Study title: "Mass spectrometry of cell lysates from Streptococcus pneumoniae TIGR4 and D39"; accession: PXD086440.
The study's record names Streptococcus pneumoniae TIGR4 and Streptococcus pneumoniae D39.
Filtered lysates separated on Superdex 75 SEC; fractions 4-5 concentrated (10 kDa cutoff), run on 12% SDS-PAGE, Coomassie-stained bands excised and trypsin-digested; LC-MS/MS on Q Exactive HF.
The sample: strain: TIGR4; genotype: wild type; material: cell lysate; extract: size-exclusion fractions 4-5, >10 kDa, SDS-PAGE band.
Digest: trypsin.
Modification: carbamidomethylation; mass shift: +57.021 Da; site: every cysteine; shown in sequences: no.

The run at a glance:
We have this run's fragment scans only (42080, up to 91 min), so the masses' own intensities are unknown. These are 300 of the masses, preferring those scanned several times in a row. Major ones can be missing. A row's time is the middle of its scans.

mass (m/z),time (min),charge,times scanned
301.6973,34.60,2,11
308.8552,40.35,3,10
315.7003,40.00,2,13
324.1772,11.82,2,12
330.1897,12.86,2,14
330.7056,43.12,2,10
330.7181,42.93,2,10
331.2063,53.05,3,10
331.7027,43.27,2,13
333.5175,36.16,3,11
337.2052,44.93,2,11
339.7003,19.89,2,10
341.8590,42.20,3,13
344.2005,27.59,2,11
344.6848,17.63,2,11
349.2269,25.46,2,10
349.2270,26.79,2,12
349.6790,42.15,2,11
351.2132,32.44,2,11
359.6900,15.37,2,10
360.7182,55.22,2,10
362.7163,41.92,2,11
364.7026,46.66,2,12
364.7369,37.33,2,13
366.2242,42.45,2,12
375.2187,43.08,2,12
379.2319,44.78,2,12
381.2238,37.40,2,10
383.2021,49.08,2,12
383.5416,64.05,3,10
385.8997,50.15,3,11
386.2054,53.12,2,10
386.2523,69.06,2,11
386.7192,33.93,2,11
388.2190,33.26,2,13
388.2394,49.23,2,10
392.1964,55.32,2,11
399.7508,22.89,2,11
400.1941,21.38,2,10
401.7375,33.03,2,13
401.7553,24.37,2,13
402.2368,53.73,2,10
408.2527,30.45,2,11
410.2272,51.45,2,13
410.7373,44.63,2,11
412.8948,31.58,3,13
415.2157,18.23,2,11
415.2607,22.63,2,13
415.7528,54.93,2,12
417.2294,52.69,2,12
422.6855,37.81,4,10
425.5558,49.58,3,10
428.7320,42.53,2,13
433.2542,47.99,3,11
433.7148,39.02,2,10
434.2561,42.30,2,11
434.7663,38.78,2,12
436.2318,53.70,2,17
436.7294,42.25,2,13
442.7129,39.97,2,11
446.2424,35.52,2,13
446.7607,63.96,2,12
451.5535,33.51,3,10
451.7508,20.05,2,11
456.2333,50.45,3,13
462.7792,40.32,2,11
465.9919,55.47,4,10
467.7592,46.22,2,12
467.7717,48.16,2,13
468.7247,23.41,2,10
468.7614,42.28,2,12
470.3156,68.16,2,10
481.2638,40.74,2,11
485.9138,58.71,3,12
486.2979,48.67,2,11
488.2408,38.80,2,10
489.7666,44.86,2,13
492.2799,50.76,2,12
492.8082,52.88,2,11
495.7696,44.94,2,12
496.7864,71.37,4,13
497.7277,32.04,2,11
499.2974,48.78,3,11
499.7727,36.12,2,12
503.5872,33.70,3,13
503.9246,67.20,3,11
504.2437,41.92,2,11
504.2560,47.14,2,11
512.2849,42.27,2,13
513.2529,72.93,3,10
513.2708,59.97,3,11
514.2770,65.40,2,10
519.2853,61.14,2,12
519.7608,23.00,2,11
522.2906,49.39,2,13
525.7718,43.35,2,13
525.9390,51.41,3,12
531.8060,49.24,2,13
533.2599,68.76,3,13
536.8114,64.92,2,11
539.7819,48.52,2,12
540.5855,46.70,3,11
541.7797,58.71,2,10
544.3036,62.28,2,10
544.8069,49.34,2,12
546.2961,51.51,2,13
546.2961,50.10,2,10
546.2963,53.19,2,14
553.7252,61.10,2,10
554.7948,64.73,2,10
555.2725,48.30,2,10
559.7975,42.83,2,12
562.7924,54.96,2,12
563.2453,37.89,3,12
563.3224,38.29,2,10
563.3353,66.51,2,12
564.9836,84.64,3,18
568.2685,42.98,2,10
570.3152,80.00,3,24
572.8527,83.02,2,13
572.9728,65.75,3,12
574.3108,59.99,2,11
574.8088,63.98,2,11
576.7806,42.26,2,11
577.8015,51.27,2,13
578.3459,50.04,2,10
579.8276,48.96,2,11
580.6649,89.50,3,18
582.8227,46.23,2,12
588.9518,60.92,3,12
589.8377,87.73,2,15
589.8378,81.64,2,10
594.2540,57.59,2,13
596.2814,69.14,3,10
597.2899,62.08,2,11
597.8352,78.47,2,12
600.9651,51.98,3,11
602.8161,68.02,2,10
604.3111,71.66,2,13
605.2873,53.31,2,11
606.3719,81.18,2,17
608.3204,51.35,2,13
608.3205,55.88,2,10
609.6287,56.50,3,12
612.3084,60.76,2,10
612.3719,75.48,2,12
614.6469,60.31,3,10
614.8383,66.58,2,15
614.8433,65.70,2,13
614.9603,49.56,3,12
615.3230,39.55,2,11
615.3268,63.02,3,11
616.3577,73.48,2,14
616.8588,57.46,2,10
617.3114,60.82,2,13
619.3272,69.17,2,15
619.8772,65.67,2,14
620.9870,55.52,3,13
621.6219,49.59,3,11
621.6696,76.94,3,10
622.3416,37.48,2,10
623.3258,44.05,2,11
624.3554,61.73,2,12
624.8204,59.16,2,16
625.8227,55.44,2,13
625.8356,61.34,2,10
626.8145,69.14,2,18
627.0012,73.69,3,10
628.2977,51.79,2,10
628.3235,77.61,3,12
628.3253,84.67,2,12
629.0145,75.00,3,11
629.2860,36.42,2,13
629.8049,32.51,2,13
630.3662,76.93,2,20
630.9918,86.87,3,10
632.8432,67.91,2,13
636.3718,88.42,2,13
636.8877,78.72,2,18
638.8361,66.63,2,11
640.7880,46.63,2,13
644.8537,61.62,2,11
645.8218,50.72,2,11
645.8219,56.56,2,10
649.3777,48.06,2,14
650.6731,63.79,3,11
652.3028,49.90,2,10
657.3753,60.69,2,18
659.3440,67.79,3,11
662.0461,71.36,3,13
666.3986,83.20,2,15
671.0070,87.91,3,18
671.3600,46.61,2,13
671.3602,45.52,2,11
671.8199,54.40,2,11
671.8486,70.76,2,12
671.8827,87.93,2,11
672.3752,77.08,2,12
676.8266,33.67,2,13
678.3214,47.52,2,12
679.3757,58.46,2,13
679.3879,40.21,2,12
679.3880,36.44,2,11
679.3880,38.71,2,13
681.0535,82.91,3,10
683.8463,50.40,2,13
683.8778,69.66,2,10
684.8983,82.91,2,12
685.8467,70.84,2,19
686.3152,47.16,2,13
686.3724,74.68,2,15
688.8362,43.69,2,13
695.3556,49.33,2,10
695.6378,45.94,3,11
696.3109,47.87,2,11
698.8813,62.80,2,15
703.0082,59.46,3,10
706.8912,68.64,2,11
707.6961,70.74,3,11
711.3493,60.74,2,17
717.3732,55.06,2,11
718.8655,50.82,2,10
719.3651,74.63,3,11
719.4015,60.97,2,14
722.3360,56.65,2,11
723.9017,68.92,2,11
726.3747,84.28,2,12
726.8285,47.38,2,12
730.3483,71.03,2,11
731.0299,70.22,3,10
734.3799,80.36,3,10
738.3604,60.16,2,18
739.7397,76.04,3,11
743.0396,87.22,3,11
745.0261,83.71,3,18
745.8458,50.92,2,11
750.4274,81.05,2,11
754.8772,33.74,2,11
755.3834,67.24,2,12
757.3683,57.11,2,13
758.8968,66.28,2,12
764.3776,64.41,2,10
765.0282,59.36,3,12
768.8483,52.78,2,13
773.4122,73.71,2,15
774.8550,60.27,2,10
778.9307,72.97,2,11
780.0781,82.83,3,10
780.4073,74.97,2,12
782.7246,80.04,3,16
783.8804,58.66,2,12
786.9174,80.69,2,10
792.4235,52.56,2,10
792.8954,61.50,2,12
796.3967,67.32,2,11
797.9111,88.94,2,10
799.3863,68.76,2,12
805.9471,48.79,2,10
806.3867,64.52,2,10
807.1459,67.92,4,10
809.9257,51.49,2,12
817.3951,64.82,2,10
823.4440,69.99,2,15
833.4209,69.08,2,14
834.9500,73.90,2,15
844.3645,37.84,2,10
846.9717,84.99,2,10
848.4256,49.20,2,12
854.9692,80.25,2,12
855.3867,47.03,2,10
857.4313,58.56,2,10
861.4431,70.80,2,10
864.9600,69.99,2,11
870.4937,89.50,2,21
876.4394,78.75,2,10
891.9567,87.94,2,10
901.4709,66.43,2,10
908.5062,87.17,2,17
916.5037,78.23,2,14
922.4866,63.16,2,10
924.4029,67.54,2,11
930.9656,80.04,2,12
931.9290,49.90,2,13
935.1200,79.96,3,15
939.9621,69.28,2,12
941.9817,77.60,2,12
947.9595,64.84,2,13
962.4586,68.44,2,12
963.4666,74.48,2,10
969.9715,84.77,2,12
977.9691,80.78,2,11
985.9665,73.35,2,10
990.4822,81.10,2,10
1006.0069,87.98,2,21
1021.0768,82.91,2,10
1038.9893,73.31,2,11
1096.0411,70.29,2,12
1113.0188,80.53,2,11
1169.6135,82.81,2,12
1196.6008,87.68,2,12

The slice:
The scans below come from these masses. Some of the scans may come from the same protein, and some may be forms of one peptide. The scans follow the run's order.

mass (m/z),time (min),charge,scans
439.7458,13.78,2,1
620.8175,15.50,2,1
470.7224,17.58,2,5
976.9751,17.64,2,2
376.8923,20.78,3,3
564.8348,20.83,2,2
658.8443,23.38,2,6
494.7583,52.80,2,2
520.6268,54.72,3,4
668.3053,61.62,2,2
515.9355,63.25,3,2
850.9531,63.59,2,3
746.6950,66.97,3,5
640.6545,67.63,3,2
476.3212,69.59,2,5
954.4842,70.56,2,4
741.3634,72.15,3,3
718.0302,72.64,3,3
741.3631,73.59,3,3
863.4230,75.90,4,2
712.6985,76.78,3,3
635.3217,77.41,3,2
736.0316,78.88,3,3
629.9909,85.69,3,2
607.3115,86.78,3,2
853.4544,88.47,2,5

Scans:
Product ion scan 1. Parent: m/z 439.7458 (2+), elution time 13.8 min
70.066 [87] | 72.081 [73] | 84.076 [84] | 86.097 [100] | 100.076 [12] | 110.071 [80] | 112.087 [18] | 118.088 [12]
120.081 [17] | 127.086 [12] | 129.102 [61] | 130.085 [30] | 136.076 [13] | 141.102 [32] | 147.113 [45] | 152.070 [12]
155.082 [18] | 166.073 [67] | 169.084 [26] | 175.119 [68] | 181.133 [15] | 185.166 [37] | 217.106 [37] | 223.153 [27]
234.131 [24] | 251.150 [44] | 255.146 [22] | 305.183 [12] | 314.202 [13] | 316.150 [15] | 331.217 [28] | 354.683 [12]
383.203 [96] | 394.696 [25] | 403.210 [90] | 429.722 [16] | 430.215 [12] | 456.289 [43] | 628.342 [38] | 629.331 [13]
Fragment annotation: 86.097 (imm(L/I)) | 383.203 (y7^2) | 70.066 (imm(P)) | 110.071 (imm(H)) | 175.119 (y1) | 251.150 (b2) | 456.289 (y4) | 628.342 (y6) | 223.153 (a2) | 255.146 (y2-NH3) | 112.087 (imm(R-NH3))
Ranking: {"IHGDIAPR": "very strong"}
Source protein: DEAD-box ATP-dependent RNA helicase CshB (cshB, A0A0H2UPE7)

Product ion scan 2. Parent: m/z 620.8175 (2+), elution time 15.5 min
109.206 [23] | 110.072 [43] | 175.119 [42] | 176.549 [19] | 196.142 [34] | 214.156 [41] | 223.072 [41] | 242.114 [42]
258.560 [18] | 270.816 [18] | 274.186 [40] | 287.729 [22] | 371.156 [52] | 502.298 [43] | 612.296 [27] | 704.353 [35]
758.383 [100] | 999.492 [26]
Fragment annotation: 502.298 (y4) | 110.072 (imm(H)) | 175.119 (y1) | 214.156 (a2) | 274.186 (y2) | 704.353 (y6) | 612.296 (precursor-NH3^2) | 999.492 (y9)
Ranking: {"QISAHSDVEVR": "very strong"}
Source protein: DEAD-box ATP-dependent RNA helicase CshB (cshB, A0A0H2UPE7)

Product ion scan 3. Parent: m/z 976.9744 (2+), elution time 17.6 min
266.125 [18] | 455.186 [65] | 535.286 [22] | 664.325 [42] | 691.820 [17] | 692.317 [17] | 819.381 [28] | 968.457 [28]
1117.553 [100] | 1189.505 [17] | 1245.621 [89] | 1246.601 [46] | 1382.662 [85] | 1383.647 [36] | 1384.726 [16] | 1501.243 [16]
Fragment annotation: 1117.553 (y11) | 1245.621 (y13) | 1382.662 (y14) | 455.186 (b5-NH3) | 664.325 (y6) | 968.457 (precursor-NH3^2) | 819.381 (b9-NH3) | 535.286 (y5) | 266.125 (int(HGA))
Ranking: {"QGTNAVHGAPLGADETASTR": "strong"}
Source protein: Probable transketolase (tkt, P22976)

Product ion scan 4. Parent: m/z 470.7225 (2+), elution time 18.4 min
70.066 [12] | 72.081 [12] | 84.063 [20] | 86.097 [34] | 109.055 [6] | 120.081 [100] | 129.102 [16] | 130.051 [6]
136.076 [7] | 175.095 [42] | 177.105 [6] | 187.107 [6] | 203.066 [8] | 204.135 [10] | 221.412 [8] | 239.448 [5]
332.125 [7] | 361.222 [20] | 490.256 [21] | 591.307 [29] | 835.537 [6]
Fragment annotation: 120.081 (imm(F)) | 591.307 (y5) | 490.256 (y4) | 361.222 (y3) | 72.081 (imm(V)) | 203.066 (b2) | 332.125 (b3-H2O) | 187.107 (int(SV))
Ranking: {"DSFTESVR": "very strong"}
Source protein: Probable transketolase (tkt, P22976)

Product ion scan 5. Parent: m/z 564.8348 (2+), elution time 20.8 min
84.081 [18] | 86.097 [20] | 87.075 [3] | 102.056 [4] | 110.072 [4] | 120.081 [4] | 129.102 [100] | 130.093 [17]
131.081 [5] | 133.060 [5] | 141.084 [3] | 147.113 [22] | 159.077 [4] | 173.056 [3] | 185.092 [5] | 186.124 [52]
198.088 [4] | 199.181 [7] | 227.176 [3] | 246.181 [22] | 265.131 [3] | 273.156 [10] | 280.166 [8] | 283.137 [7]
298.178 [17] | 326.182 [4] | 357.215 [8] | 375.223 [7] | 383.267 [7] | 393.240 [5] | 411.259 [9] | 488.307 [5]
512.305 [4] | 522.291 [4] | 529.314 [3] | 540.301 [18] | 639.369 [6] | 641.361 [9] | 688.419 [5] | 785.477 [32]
Fragment annotation: 129.102 (y1-H2O) | 785.477 (y7) | 246.181 (y2) | 147.113 (y1) | 86.097 (imm(L/I)) | 540.301 (int(PSLIE)) | 84.081 (imm(K-NH3)) | 298.178 (int(PSL)) | 273.156 (int(SGK)) | 411.259 (int(PSLI)) | 641.361 (b7) | 357.215 (y3-H2O) | 280.166 (int(PSL-H2O)) | 375.223 (y3) | 639.369 (int(PSLIEV)) | 131.081 (a2) | 488.307 (y4) | 393.240 (y7^2) | 688.419 (y6) | 159.077 (b2) | 198.088 (b3-H2O) | 326.182 (b4-H2O) | 102.056 (imm(E)) | 529.314 (y10^2)
Ranking: {"ASGKPSLIEVK": "very strong"}
Source protein: Probable transketolase (tkt, P22976)

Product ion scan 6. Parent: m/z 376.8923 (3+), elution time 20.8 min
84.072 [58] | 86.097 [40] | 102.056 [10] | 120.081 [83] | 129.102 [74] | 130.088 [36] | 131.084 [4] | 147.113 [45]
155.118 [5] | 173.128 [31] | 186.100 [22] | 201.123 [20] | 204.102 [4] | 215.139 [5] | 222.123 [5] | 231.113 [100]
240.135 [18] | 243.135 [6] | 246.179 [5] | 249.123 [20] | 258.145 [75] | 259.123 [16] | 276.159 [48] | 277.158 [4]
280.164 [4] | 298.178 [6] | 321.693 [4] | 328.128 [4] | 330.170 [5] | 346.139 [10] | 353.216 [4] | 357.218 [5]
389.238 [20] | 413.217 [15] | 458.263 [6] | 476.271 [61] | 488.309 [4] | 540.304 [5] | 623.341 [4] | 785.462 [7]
The same neutral mass as scan 5, at another charge and at about the same time. The peaks in common include that scan's y1, y2, y4 and y7.
Fragment annotation: 129.102 (y1-H2O) | 147.113 (y1) | 86.097 (imm(L/I)) | 130.088 (y1-NH3) | 102.056 (imm(E)) | 785.462 (y7) | 246.179 (y2) | 357.218 (y3-H2O) | 131.084 (a2) | 353.216 (y10^3) | 623.341 (b7-H2O) | 488.309 (y4)
Ranking: {"ASGKPSLIEVK": "strong"}
Source protein: Probable transketolase (tkt, P22976)

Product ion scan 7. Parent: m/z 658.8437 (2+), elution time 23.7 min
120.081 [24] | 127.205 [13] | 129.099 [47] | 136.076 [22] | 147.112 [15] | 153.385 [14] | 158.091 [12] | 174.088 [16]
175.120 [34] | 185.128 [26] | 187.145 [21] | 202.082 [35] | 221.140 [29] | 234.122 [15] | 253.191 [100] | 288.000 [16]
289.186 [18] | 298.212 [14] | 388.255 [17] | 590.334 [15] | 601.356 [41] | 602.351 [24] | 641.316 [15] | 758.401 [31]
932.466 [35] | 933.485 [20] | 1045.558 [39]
Fragment annotation: 601.356 (y6) | 202.082 (b2) | 289.186 (y3) | 388.255 (y4) | 174.088 (a2) | 147.112 (y1)
Ranking: {"NSSQDALNVVAAK": "strong"}
Source protein: Probable transketolase (tkt, P22976)

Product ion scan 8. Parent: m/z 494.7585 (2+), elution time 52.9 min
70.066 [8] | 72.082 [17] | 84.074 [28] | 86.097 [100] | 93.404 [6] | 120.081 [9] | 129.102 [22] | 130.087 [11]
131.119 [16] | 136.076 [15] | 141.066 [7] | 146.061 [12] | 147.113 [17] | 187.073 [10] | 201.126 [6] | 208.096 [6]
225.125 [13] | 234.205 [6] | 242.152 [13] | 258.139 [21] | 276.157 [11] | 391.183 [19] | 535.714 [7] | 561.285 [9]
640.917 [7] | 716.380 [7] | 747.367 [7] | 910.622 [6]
Fragment annotation: 86.097 (imm(L/I)) | 129.102 (y1-H2O) | 391.183 (y3) | 147.113 (y1) | 72.082 (imm(V)) | 242.152 (b2) | 225.125 (b2-NH3) | 276.157 (y2) | 130.087 (y1-NH3) | 561.285 (y5) | 747.367 (y6)
Ranking: {"IQWAVDEK": "very strong"}
Source protein: DEAD-box ATP-dependent RNA helicase CshB (cshB, A0A0H2UPE7)

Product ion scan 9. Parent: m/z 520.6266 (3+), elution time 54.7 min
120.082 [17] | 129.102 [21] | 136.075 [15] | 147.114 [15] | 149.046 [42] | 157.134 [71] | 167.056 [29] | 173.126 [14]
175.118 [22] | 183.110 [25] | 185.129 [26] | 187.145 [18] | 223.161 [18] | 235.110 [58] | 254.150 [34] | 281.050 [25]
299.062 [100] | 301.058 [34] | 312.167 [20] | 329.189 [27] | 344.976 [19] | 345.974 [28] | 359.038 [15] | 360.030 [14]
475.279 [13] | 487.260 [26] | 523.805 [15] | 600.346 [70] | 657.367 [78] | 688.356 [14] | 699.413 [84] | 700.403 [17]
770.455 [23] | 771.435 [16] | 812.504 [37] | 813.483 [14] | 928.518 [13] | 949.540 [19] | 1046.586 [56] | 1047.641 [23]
Fragment annotation: 699.413 (y7) | 157.134 (a2) | 600.346 (y6) | 812.504 (y8) | 254.150 (b3-H2O) | 329.189 (y3) | 487.260 (y5) | 185.129 (b2) | 175.118 (y1) | 312.167 (y3-NH3) | 949.540 (y9) | 523.805 (y10^2) | 475.279 (y9^2)
Ranking: {"LASNQPHIVIGTPGR": "very strong"}
Source protein: DEAD-box ATP-dependent RNA helicase CshB (cshB, A0A0H2UPE7)

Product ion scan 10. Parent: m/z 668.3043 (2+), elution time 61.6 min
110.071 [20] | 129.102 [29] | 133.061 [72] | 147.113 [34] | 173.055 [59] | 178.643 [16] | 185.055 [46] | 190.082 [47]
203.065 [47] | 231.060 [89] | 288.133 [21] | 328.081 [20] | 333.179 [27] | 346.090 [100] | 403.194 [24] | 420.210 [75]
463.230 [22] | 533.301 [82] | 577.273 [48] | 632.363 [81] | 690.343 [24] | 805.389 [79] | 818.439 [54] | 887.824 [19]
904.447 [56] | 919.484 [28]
Fragment annotation: 346.090 (b3) | 231.060 (b2) | 533.301 (y5) | 632.363 (y6) | 420.210 (y4) | 818.439 (y7) | 203.065 (a2) | 147.113 (y1) | 129.102 (y1-H2O) | 919.484 (y8) | 333.179 (y3) | 288.133 (int(TW)) | 328.081 (b3-H2O)
Ranking: {"DDDATWVLSGEK": "very strong"}
Source protein: GTPase Obg (obg, Q04KK7)

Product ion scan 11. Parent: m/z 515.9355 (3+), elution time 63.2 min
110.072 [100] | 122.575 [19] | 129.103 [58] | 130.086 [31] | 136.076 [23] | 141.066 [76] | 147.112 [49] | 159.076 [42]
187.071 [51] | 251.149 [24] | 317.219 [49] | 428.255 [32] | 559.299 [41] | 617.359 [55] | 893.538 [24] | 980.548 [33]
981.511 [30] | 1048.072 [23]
Fragment annotation: 110.072 (imm(H)) | 129.103 (y1-H2O) | 617.359 (y6) | 187.071 (b2) | 147.112 (y1) | 317.219 (y3) | 159.076 (a2) | 559.299 (y10^2) | 980.548 (y9) | 428.255 (y4-NH3) | 130.086 (y1-NH3) | 251.149 (int(LH)) | 136.076 (imm(Y))
Ranking: {"ADELHSYLTAQGLK": "strong"}
Source protein: DEAD-box ATP-dependent RNA helicase CshB (cshB, A0A0H2UPE7)

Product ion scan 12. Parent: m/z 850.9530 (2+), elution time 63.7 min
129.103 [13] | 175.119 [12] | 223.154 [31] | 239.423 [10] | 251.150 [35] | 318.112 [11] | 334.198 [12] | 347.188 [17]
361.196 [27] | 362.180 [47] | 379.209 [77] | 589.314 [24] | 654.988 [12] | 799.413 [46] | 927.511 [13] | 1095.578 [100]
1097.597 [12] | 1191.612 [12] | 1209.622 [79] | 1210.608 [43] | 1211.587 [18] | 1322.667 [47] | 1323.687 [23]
Fragment annotation: 1095.578 (y9) | 1209.622 (y10) | 379.209 (b3) | 362.180 (b3-NH3) | 799.413 (y6) | 251.150 (int(LH)) | 223.154 (int(LH-CO)) | 361.196 (b3-H2O) | 589.314 (b5-NH3) | 175.119 (y1)
Ranking: {"QLHINPAQPNWINR": "strong"}
Source protein: Probable transketolase (tkt, P22976)

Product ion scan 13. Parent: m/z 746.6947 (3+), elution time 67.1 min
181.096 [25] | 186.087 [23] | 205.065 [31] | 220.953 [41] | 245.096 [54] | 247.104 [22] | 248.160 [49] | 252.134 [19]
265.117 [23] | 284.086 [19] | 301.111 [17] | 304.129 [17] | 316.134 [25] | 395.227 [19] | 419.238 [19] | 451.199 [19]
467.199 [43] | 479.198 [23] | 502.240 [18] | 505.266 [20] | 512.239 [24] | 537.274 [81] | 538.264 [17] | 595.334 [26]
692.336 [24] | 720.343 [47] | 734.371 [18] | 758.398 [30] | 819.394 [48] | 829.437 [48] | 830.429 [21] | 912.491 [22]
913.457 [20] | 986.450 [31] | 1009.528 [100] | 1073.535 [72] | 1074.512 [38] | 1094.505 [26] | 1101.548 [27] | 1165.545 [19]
Fragment annotation: 1009.528 (y9-CH4SO) | 537.274 (y9^2) | 1073.535 (y9) | 245.096 (int(PM[+15.9949])) | 248.160 (y2) | 819.394 (b9) | 829.437 (y7) | 720.343 (b8) | 467.199 (b5) | 205.065 (int(M[+15.9949]G)) | 758.398 (y6) | 1101.548 (b13-CH4SO) | 1094.505 (b12) | 595.334 (y5) | 316.134 (int(APM[+15.9949])) | 512.239 (b11^2) | 186.087 (b2) | 479.198 (int(PM[+15.9949]AY)) | 505.266 (y9-CH4SO^2) | 395.227 (y3) | 1165.545 (b13)
Ranking: {"ANSGHPGVVM[+15.9949]GAAPM[+15.9949]AYSLFTK": "very strong"}
Source protein: Probable transketolase (tkt, P22976)

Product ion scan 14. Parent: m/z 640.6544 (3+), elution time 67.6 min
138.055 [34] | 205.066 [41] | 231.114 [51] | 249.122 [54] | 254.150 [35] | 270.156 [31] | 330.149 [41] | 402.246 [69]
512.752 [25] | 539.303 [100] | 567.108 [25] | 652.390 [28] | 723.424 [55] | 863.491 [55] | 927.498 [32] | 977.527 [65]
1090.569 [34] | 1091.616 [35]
Fragment annotation: 539.303 (y5) | 402.246 (y4) | 977.527 (y10-CH4SO) | 723.424 (y7) | 249.122 (a2) | 330.149 (b3-H2O) | 205.066 (int(M[+15.9949]G)) | 270.156 (y5^2) | 652.390 (y6) | 512.752 (y10-NH3^2)
Ranking: {"EFAM[+15.9949]GTILNGM[+15.9949]ALHGGLR": "strong"}
Source protein: Probable transketolase (tkt, P22976)

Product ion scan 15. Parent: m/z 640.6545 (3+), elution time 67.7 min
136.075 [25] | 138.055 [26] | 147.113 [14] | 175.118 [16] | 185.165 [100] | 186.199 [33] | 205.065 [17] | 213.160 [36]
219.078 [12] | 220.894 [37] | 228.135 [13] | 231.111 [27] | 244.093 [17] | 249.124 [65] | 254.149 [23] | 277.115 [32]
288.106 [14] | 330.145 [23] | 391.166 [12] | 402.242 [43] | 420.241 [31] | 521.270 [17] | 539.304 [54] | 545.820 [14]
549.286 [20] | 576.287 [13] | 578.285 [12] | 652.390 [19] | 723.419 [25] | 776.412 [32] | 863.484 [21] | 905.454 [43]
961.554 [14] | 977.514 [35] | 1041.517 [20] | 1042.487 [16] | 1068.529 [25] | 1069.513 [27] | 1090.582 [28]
The same precursor as scan 14 and at about the same time. Recurring here: that scan's y4, y5, y6 and y7.
Fragment annotation: 249.124 (a2) | 539.304 (y5) | 402.242 (y4) | 977.514 (y10-CH4SO) | 277.115 (b2) | 723.419 (y7) | 330.145 (b3-H2O) | 863.484 (y9-CH4SO) | 1041.517 (y10) | 652.390 (y6) | 521.270 (y10^2) | 175.118 (y1) | 228.135 (int(GGL))
Ranking: {"EFAM[+15.9949]GTILNGM[+15.9949]ALHGGLR": "strong"}
Source protein: Probable transketolase (tkt, P22976)

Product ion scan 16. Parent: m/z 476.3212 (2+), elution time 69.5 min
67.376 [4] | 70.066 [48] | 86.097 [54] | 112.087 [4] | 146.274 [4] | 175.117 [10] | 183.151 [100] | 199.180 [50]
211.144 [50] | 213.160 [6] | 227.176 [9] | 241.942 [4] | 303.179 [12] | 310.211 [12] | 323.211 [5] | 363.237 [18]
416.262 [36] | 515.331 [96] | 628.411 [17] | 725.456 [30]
Fragment annotation: 183.151 (int(IP-CO)) | 515.331 (y5) | 86.097 (imm(L/I)) | 199.180 (a2) | 211.144 (int(IP)) | 70.066 (imm(P)) | 416.262 (y4) | 725.456 (y7) | 363.237 (y7^2) | 628.411 (y6) | 303.179 (y3) | 310.211 (int(PIV)) | 175.117 (y1) | 227.176 (b2) | 213.160 (int(IV)) | 112.087 (imm(R-NH3))
Ranking: {"LIPIVLAGR": "very strong"}
Source protein: DEAD-box ATP-dependent RNA helicase CshB (cshB, A0A0H2UPE7)

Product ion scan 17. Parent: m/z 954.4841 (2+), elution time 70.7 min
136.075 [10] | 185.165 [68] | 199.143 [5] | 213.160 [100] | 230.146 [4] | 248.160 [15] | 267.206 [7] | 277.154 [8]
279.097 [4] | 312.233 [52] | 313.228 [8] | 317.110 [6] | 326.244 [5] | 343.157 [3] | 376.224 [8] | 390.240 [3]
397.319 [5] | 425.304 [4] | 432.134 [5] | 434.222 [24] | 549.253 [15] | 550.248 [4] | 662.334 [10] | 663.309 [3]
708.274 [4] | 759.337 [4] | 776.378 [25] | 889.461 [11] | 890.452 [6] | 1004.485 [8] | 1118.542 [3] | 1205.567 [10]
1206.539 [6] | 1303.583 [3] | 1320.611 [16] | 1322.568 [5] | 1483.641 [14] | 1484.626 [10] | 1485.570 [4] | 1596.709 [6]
Fragment annotation: 213.160 (b2) | 185.165 (a2) | 312.233 (b3) | 776.378 (y7) | 434.222 (y4) | 1320.611 (y12) | 248.160 (y2) | 549.253 (y5) | 1483.641 (y13) | 889.461 (y8) | 662.334 (y6) | 136.075 (imm(Y)) | 1205.567 (y11) | 1004.485 (y9) | 376.224 (int(VLY)) | 277.154 (int(LY)) | 317.110 (int(DSN)) | 1596.709 (y14) | 199.143 (int(VV)) | 432.134 (int(DSND)) | 397.319 (a4) | 425.304 (b4) | 279.097 (int(YD)) | 230.146 (y2-H2O) | 1118.542 (y10) | 1303.583 (y12-NH3)
Ranking: {"LVVLYDSNDINLDGETK": "very strong"}
Source protein: Probable transketolase (tkt, P22976)

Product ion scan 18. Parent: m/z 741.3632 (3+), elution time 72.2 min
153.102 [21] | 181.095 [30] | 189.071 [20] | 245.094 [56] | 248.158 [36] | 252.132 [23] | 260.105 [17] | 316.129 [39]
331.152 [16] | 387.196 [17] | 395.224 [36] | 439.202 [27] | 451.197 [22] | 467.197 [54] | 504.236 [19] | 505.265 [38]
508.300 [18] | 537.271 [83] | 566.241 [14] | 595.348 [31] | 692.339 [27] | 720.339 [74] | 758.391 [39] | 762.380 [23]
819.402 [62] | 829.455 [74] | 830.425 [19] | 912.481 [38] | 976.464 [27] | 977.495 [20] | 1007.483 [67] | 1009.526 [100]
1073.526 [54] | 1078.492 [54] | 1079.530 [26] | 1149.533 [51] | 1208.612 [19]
Against scan 13, the neutral mass is about 15.99 Da lighter. Shared peaks include scan 13's b9, y2, y3, y5, y6, y7, y9 and y9^2. Moved by the same mass, divided by the ion's charge: that scan's b11^2 to 504.236, b12 to 1078.492, b13 to 1149.533.
Fragment annotation: 1009.526 (y9-CH4SO) | 537.271 (y9^2) | 829.455 (y7) | 720.339 (b8) | 1007.483 (b11) | 819.402 (b9) | 245.094 (int(PM[+15.9949])) | 1073.526 (y9) | 467.197 (b5) | 1078.492 (b12) | 1149.533 (b13) | 758.391 (y6) | 316.129 (int(APM[+15.9949])) | 505.265 (y9-CH4SO^2) | 912.481 (y8-CH4SO) | 248.158 (y2) | 395.224 (y3) | 595.348 (y5) | 976.464 (y8) | 692.339 (a8) | 439.202 (a5) | 504.236 (b11^2) | 508.300 (y4) | 260.105 (int(MGA))
Ranking: {"ANSGHPGVVMGAAPM[+15.9949]AYSLFTK": "very strong"}
Source protein: Probable transketolase (tkt, P22976)

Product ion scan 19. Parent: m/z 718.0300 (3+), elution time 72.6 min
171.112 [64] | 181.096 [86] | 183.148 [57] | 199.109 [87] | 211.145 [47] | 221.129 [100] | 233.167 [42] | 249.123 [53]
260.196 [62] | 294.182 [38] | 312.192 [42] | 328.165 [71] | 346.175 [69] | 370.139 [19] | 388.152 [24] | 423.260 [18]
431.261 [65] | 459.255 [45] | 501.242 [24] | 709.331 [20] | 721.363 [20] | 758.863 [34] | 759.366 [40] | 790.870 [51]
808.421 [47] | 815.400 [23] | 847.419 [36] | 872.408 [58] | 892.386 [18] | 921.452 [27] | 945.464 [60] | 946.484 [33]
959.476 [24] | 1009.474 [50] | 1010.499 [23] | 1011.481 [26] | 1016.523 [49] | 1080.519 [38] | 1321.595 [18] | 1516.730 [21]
Fragment annotation: 328.165 (int(PTF-H2O)) | 346.175 (int(PTF)) | 260.196 (y2) | 872.408 (y7) | 183.148 (a2) | 790.870 (y15^2) | 1009.474 (y8) | 211.145 (b2) | 808.421 (y7-CH4SO) | 459.255 (b4) | 312.192 (b3) | 294.182 (b3-H2O) | 1080.519 (y9) | 847.419 (y16^2) | 1011.481 (y19-NH3^2) | 959.476 (b10) | 1516.730 (y15-CH4SO) | 423.260 (y3)
Ranking: {"LPTFLGGSADLAHSNM[+15.9949]TYIK": "very strong"}
Source protein: Probable transketolase (tkt, P22976)

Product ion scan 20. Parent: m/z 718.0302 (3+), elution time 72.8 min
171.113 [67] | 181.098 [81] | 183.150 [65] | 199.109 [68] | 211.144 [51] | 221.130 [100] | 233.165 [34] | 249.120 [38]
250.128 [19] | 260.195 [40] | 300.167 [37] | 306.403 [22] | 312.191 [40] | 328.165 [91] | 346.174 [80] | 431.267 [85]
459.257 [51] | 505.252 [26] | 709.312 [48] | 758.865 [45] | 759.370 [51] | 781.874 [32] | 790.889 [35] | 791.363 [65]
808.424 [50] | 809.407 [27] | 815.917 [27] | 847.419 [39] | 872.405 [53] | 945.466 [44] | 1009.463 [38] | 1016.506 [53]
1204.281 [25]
The same precursor as scan 19 and at about the same time. Shared peaks include scan 19's b2, b3, b4, y2, y7, y8 and y16^2.
Fragment annotation: 328.165 (int(PTF-H2O)) | 346.174 (int(PTF)) | 183.150 (a2) | 1016.506 (y9-CH4SO) | 872.405 (y7) | 211.144 (b2) | 459.257 (b4) | 312.191 (b3) | 260.195 (y2) | 847.419 (y16^2) | 1009.463 (y8) | 781.874 (y15-H2O^2) | 505.252 (y8^2)
Ranking: {"LPTFLGGSADLAHSNM[+15.9949]TYIK": "strong"}
Source protein: Probable transketolase (tkt, P22976)

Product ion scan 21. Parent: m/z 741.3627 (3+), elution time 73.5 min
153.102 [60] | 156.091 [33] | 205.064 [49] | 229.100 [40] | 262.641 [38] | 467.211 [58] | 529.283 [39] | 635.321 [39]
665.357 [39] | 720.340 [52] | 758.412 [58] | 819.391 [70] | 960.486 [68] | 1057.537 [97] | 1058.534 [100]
Relative to scan 13, the neutral mass is about 16.00 Da lighter. Recurring here: that scan's b8 and y6. Moved by the same mass, divided by the ion's charge: that scan's y9 to 1057.537, y9^2 to 529.283.
Fragment annotation: 1058.534 (y9+i) | 1057.537 (y9) | 960.486 (y8) | 758.412 (y6) | 720.340 (b8) | 529.283 (y9^2)
Ranking: {"ANSGHPGVVM[+15.9949]GAAPMAYSLFTK": "weak"}
Source protein: Probable transketolase (tkt, P22976), if the peptide is right

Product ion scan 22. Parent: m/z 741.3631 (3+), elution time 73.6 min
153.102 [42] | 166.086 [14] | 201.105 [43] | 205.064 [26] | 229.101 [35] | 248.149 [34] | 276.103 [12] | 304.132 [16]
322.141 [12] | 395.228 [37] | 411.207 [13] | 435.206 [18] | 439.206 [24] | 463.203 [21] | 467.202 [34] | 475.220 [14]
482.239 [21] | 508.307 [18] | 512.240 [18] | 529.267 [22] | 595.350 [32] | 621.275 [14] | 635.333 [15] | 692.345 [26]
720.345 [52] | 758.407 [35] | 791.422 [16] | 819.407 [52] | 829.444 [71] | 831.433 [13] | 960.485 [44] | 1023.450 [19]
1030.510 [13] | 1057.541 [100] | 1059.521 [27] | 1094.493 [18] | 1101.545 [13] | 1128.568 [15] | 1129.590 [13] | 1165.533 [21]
Same precursor as scan 18. A modification may sit on another residue here, which would move the fragments between the two sites. The peaks in common include that scan's b5, b8, b9, y3, y4, y5, y6 and y7.
Fragment annotation: 1057.541 (y9) | 829.444 (y7) | 720.345 (b8) | 819.407 (b9) | 960.485 (y8) | 201.105 (int(PM-CO)) | 395.228 (y3) | 229.101 (int(PM)) | 758.407 (y6) | 467.202 (b5) | 595.350 (y5) | 205.064 (int(M[+15.9949]G)) | 692.345 (a8) | 439.206 (a5) | 529.267 (y9^2) | 463.203 (int(PMAY)) | 1165.533 (b13) | 1023.450 (b11) | 508.307 (y4) | 512.240 (b11^2) | 1094.493 (b12) | 304.132 (int(VM[+15.9949]G)) | 1128.568 (y10) | 621.275 (b7) | 475.220 (b10-NH3^2) | 1101.545 (b13-CH4SO) | 1030.510 (b12-CH4SO) | 276.103 (int(M[+15.9949]GA)) | 322.141 (int(AYS))
Ranking: {"ANSGHPGVVM[+15.9949]GAAPMAYSLFTK": "very strong"}
Source protein: Probable transketolase (tkt, P22976)

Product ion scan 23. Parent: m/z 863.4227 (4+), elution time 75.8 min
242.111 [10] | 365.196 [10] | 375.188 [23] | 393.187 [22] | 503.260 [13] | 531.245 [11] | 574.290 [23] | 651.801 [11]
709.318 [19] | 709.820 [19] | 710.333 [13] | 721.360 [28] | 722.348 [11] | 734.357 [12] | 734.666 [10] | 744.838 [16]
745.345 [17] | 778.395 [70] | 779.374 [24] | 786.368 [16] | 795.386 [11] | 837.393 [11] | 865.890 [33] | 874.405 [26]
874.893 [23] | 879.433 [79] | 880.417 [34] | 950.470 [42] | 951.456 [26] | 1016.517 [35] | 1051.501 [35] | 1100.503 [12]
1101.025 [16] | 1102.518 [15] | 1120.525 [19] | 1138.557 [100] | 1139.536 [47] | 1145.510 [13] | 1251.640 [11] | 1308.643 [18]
Fragment annotation: 1138.557 (y11) | 879.433 (y8) | 778.395 (y7) | 950.470 (y9) | 1051.501 (y10) | 721.360 (y6) | 874.405 (b18^2) | 574.290 (y5) | 393.187 (b4) | 709.820 (b14^2+i) | 1120.525 (y11-H2O) | 709.318 (b14^2) | 1308.643 (y13) | 745.345 (b15^2+i) | 744.838 (b15^2) | 786.368 (b16-H2O^2) | 503.260 (y4) | 1100.503 (b23^2) | 795.386 (b16^2) | 531.245 (b10^2) | 1251.640 (y12) | 365.196 (a4)
Ranking: {"TPGHPEFGHTAGIDATTGPLGQGISTATGFAQAER": "strong"}
Source protein: Probable transketolase (tkt, P22976)

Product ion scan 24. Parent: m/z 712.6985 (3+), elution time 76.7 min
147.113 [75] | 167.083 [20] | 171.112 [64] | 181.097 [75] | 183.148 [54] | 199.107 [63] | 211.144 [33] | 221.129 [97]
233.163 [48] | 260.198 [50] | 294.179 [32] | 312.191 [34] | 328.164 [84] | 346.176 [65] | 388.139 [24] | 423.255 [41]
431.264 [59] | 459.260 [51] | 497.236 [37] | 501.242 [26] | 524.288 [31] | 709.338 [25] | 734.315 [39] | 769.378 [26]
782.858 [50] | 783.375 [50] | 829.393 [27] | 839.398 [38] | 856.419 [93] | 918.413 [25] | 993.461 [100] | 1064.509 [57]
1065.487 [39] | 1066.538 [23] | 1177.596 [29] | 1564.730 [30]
Compared with scan 19, this peptide measures about 15.99 Da lighter. Recurring here: scan 19's b2, b3, b4, y2 and y3. Shifted by that mass, divided by the ion's charge: that scan's y7 to 856.419, y8 to 993.461, y9 to 1064.509, y15^2 to 782.858.
Fragment annotation: 993.461 (y8) | 856.419 (y7) | 328.164 (int(PTF-H2O)) | 147.113 (y1) | 346.176 (int(PTF)) | 431.264 (a4) | 1064.509 (y9) | 183.148 (a2) | 459.260 (b4) | 260.198 (y2) | 782.858 (y15^2) | 423.255 (y3) | 839.398 (y7-NH3) | 497.236 (y8^2) | 312.191 (b3) | 211.144 (b2) | 294.179 (b3-H2O) | 1564.730 (y15) | 1177.596 (y10) | 769.378 (y6)
Ranking: {"LPTFLGGSADLAHSNMTYIK": "very strong"}
Source protein: Probable transketolase (tkt, P22976)

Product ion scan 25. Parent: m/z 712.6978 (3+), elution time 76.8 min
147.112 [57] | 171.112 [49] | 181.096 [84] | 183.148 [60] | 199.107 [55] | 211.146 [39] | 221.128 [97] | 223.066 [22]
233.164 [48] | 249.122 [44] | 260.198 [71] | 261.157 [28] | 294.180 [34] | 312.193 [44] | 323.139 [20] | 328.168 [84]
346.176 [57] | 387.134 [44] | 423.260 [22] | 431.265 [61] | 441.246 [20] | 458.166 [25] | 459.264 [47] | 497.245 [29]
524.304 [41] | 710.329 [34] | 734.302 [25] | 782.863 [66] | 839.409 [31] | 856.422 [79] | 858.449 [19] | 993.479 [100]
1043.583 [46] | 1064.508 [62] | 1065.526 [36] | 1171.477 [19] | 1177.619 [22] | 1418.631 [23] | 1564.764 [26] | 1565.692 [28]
The same precursor as scan 24 and at about the same time. The peaks in common include that scan's y3, y7, y8, y8^2, y9, y10, y15 and y15^2.
Fragment annotation: 993.479 (y8) | 221.128 (int(TF-CO)) | 181.096 (int(PT-H2O)) | 328.168 (int(PTF-H2O)) | 856.422 (y7) | 260.198 (y2) | 782.863 (y15^2) | 1064.508 (y9) | 431.265 (a4) | 183.148 (a2) | 346.176 (int(PTF)) | 147.112 (y1) | 199.107 (int(PT)) | 171.112 (int(LG)) | 459.264 (b4) | 249.122 (int(TF)) | 312.193 (b3) | 524.304 (y4) | 211.146 (b2) | 294.180 (b3-H2O) | 839.409 (y16^2) | 497.245 (y8^2) | 1564.764 (y15) | 423.260 (y3) | 1177.619 (y10) | 441.246 (b4-H2O)
Ranking: {"LPTFLGGSADLAHSNMTYIK": "very strong"}
Source protein: Probable transketolase (tkt, P22976)

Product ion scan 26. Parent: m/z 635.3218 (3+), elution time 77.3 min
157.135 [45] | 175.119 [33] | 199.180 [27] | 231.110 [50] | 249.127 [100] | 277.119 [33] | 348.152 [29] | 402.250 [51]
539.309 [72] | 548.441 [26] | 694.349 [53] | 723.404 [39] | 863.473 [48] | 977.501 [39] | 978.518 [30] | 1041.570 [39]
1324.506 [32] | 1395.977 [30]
Relative to scan 15, this peptide measures about 16.00 Da lighter. Shared peaks include that scan's b2, y1, y4 and y5.
Fragment annotation: 249.127 (a2) | 539.309 (y5) | 402.250 (y4) | 175.119 (y1) | 277.119 (b2) | 348.152 (b3)
Ranking: {"EFAMGTILNGM[+15.9949]ALHGGLR": "moderate", "EFAM[+15.9949]GTILNGMALHGGLR": "very weak"}
The site of the modification is ambiguous.
Source protein: Probable transketolase (tkt, P22976)

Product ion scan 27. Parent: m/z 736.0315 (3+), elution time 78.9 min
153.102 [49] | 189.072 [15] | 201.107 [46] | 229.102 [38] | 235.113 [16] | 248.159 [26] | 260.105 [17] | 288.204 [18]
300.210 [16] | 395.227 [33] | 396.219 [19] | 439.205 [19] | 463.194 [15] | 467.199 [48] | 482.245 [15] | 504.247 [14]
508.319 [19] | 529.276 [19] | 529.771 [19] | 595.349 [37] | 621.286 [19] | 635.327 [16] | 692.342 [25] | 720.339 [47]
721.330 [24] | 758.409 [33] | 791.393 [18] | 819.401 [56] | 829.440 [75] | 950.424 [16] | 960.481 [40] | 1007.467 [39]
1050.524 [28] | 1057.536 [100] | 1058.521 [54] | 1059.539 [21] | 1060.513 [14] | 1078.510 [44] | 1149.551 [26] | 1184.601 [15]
Compared with scan 22, this peptide measures about 15.99 Da lighter. Recurring here: scan 22's y3, y4, y5, y6, y7, y8, y9 and y9^2. Moved by the same mass, divided by the ion's charge: that scan's b11 to 1007.467, b11^2 to 504.247, b12 to 1078.510, b13 to 1149.551.
Fragment annotation: 1057.536 (y9) | 829.440 (y7) | 819.401 (b9) | 467.199 (b5) | 720.339 (b8) | 201.107 (int(PM-CO)) | 1078.510 (b12) | 960.481 (y8) | 1007.467 (b11) | 229.102 (int(PM)) | 595.349 (y5) | 395.227 (y3) | 758.409 (y6) | 248.159 (y2) | 1149.551 (b13) | 692.342 (a8) | 529.276 (y9^2) | 508.319 (y4) | 439.205 (a5) | 260.105 (int(MGA)) | 1060.513 (b12-H2O) | 504.247 (b11^2)
Ranking: {"ANSGHPGVVMGAAPMAYSLFTK": "very strong"}
Source protein: Probable transketolase (tkt, P22976)

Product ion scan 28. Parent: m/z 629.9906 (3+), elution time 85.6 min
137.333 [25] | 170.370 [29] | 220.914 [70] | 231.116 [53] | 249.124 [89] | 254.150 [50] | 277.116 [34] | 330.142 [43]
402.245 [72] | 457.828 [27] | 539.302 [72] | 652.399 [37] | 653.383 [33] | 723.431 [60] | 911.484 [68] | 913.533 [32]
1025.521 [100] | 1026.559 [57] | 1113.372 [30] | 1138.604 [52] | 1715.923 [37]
Against scan 14, this peptide measures about 31.99 Da lighter. The peaks in common include scan 14's y4, y5, y6 and y7.
Fragment annotation: 1025.521 (y10) | 249.124 (a2) | 539.302 (y5) | 402.245 (y4) | 911.484 (y9) | 723.431 (y7) | 1138.604 (y11) | 330.142 (b3-H2O) | 652.399 (y6) | 277.116 (b2)
Ranking: {"EFAMGTILNGMALHGGLR": "strong"}
Source protein: Probable transketolase (tkt, P22976)

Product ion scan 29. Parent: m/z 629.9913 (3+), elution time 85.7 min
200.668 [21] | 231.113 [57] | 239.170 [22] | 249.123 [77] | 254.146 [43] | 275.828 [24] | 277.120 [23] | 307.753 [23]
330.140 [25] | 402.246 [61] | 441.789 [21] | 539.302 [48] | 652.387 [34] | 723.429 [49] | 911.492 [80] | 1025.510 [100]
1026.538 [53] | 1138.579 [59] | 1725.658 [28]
Same precursor as scan 28 and at about the same time. Shared peaks include that scan's b2, y4, y5, y6, y7 and y9.
Fragment annotation: 911.492 (y9) | 249.123 (a2) | 402.246 (y4) | 723.429 (y7) | 539.302 (y5) | 652.387 (y6) | 330.140 (b3-H2O) | 277.120 (b2)
Ranking: {"EFAMGTILNGMALHGGLR": "strong"}
Source protein: Probable transketolase (tkt, P22976)

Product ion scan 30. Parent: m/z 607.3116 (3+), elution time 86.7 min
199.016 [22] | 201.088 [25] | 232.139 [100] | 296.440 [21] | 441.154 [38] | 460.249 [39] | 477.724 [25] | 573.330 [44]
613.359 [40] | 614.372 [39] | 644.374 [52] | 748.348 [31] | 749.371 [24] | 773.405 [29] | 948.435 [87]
Fragment annotation: 232.139 (y2) | 948.435 (b9) | 644.374 (y6) | 573.330 (y5) | 460.249 (y4) | 748.348 (b7) | 773.405 (y7) | 201.088 (b2)
Ranking: {"EAHPELAAEVEAIIDGR": "very strong"}
Source protein: Probable transketolase (tkt, P22976)

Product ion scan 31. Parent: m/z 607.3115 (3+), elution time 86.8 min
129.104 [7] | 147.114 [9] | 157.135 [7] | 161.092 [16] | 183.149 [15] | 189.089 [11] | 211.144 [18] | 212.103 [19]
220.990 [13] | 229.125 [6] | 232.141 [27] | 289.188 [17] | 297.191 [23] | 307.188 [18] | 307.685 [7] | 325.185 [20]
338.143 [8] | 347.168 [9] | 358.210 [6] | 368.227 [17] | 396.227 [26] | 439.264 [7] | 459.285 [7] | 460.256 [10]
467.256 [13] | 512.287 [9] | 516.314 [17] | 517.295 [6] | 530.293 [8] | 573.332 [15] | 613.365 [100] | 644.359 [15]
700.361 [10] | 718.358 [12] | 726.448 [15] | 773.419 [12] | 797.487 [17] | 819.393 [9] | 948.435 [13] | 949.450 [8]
Same precursor as scan 30 and at about the same time. Recurring here: scan 30's b9, y2, y4, y5 and y7.
Fragment annotation: 232.141 (y2) | 573.332 (y5) | 948.435 (b9) | 773.419 (y7) | 460.256 (y4) | 347.168 (y3) | 819.393 (b8) | 338.143 (b3)
Ranking: {"EAHPELAAEVEAIIDGR": "very strong"}
Source protein: Probable transketolase (tkt, P22976)
Apparently also in the isolation window: TSPLFATMGIALPGGIAAK/3 at m/z 606.01, with 147.114 (y1) | 189.089 (b2) | 289.188 (y3) | 516.314 (y6) | 613.365 (y7) | 726.448 (y8) | 797.487 (y9)

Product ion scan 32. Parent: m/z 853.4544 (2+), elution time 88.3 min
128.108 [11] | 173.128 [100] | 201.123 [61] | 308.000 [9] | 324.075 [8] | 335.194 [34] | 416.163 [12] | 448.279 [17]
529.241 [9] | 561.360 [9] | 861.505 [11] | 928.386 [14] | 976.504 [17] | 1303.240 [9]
Fragment annotation: 173.128 (a2) | 201.123 (b2) | 335.194 (y3) | 448.279 (y4) | 976.504 (y8) | 561.360 (y5) | 529.241 (int(IDNW))
Ranking: {"TVISDTIDNWLISTK": "strong"}
Source protein: DEAD-box ATP-dependent RNA helicase CshB (cshB, A0A0H2UPE7)

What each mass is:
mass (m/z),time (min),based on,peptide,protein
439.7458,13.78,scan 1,IHGDIAPR,cshB
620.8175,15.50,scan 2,QISAHSDVEVR,cshB
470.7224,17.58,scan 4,DSFTESVR,tkt
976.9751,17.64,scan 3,QGTNAVHGAPLGADETASTR,tkt
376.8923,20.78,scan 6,ASGKPSLIEVK,tkt
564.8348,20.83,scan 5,ASGKPSLIEVK,tkt
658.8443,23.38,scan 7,NSSQDALNVVAAK,tkt
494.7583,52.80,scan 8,IQWAVDEK,cshB
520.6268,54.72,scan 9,LASNQPHIVIGTPGR,cshB
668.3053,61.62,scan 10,DDDATWVLSGEK,obg
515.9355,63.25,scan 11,ADELHSYLTAQGLK,cshB
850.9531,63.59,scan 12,QLHINPAQPNWINR,tkt
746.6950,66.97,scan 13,ANSGHPGVVM[+15.9949]GAAPM[+15.9949]AYSLFTK,tkt
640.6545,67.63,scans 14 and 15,EFAM[+15.9949]GTILNGM[+15.9949]ALHGGLR,tkt
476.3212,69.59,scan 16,LIPIVLAGR,cshB
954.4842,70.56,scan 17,LVVLYDSNDINLDGETK,tkt
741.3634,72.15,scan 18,ANSGHPGVVMGAAPM[+15.9949]AYSLFTK,tkt
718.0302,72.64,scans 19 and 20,LPTFLGGSADLAHSNM[+15.9949]TYIK,tkt
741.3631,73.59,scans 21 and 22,ANSGHPGVVM[+15.9949]GAAPMAYSLFTK,tkt
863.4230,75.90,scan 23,TPGHPEFGHTAGIDATTGPLGQGISTATGFAQAER,tkt
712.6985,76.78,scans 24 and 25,LPTFLGGSADLAHSNMTYIK,tkt
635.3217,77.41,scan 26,EFAMGTILNGM[+15.9949]ALHGGLR (site uncertain),tkt
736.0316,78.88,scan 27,ANSGHPGVVMGAAPMAYSLFTK,tkt
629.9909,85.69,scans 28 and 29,EFAMGTILNGMALHGGLR,tkt
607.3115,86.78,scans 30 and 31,EAHPELAAEVEAIIDGR,tkt
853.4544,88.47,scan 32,TVISDTIDNWLISTK,cshB

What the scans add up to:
- Scans 1, 2, 8, 9, 11, 16 and 32: 7 peptides of DEAD-box ATP-dependent RNA helicase CshB (cshB, A0A0H2UPE7). These scans cover residues 31-39, 91-101, 118-132, 211-225, 255-268, 272-279 and 416-423 of its 447 residues.
- Scans 3, 4, 5, 6, 7, 12, 13, 14, 15, 17, 18, 19, 20, 22, 23, 24, 25, 26, 27, 28, 29, 30 and 31: 11 peptides of Probable transketolase (tkt, P22976). These scans cover residues 20-55, 96-130, 177-201, 232-242, 253-272, 316-332, 355-387 and 408-425 of its 658 residues. Scan 21 may belong here too.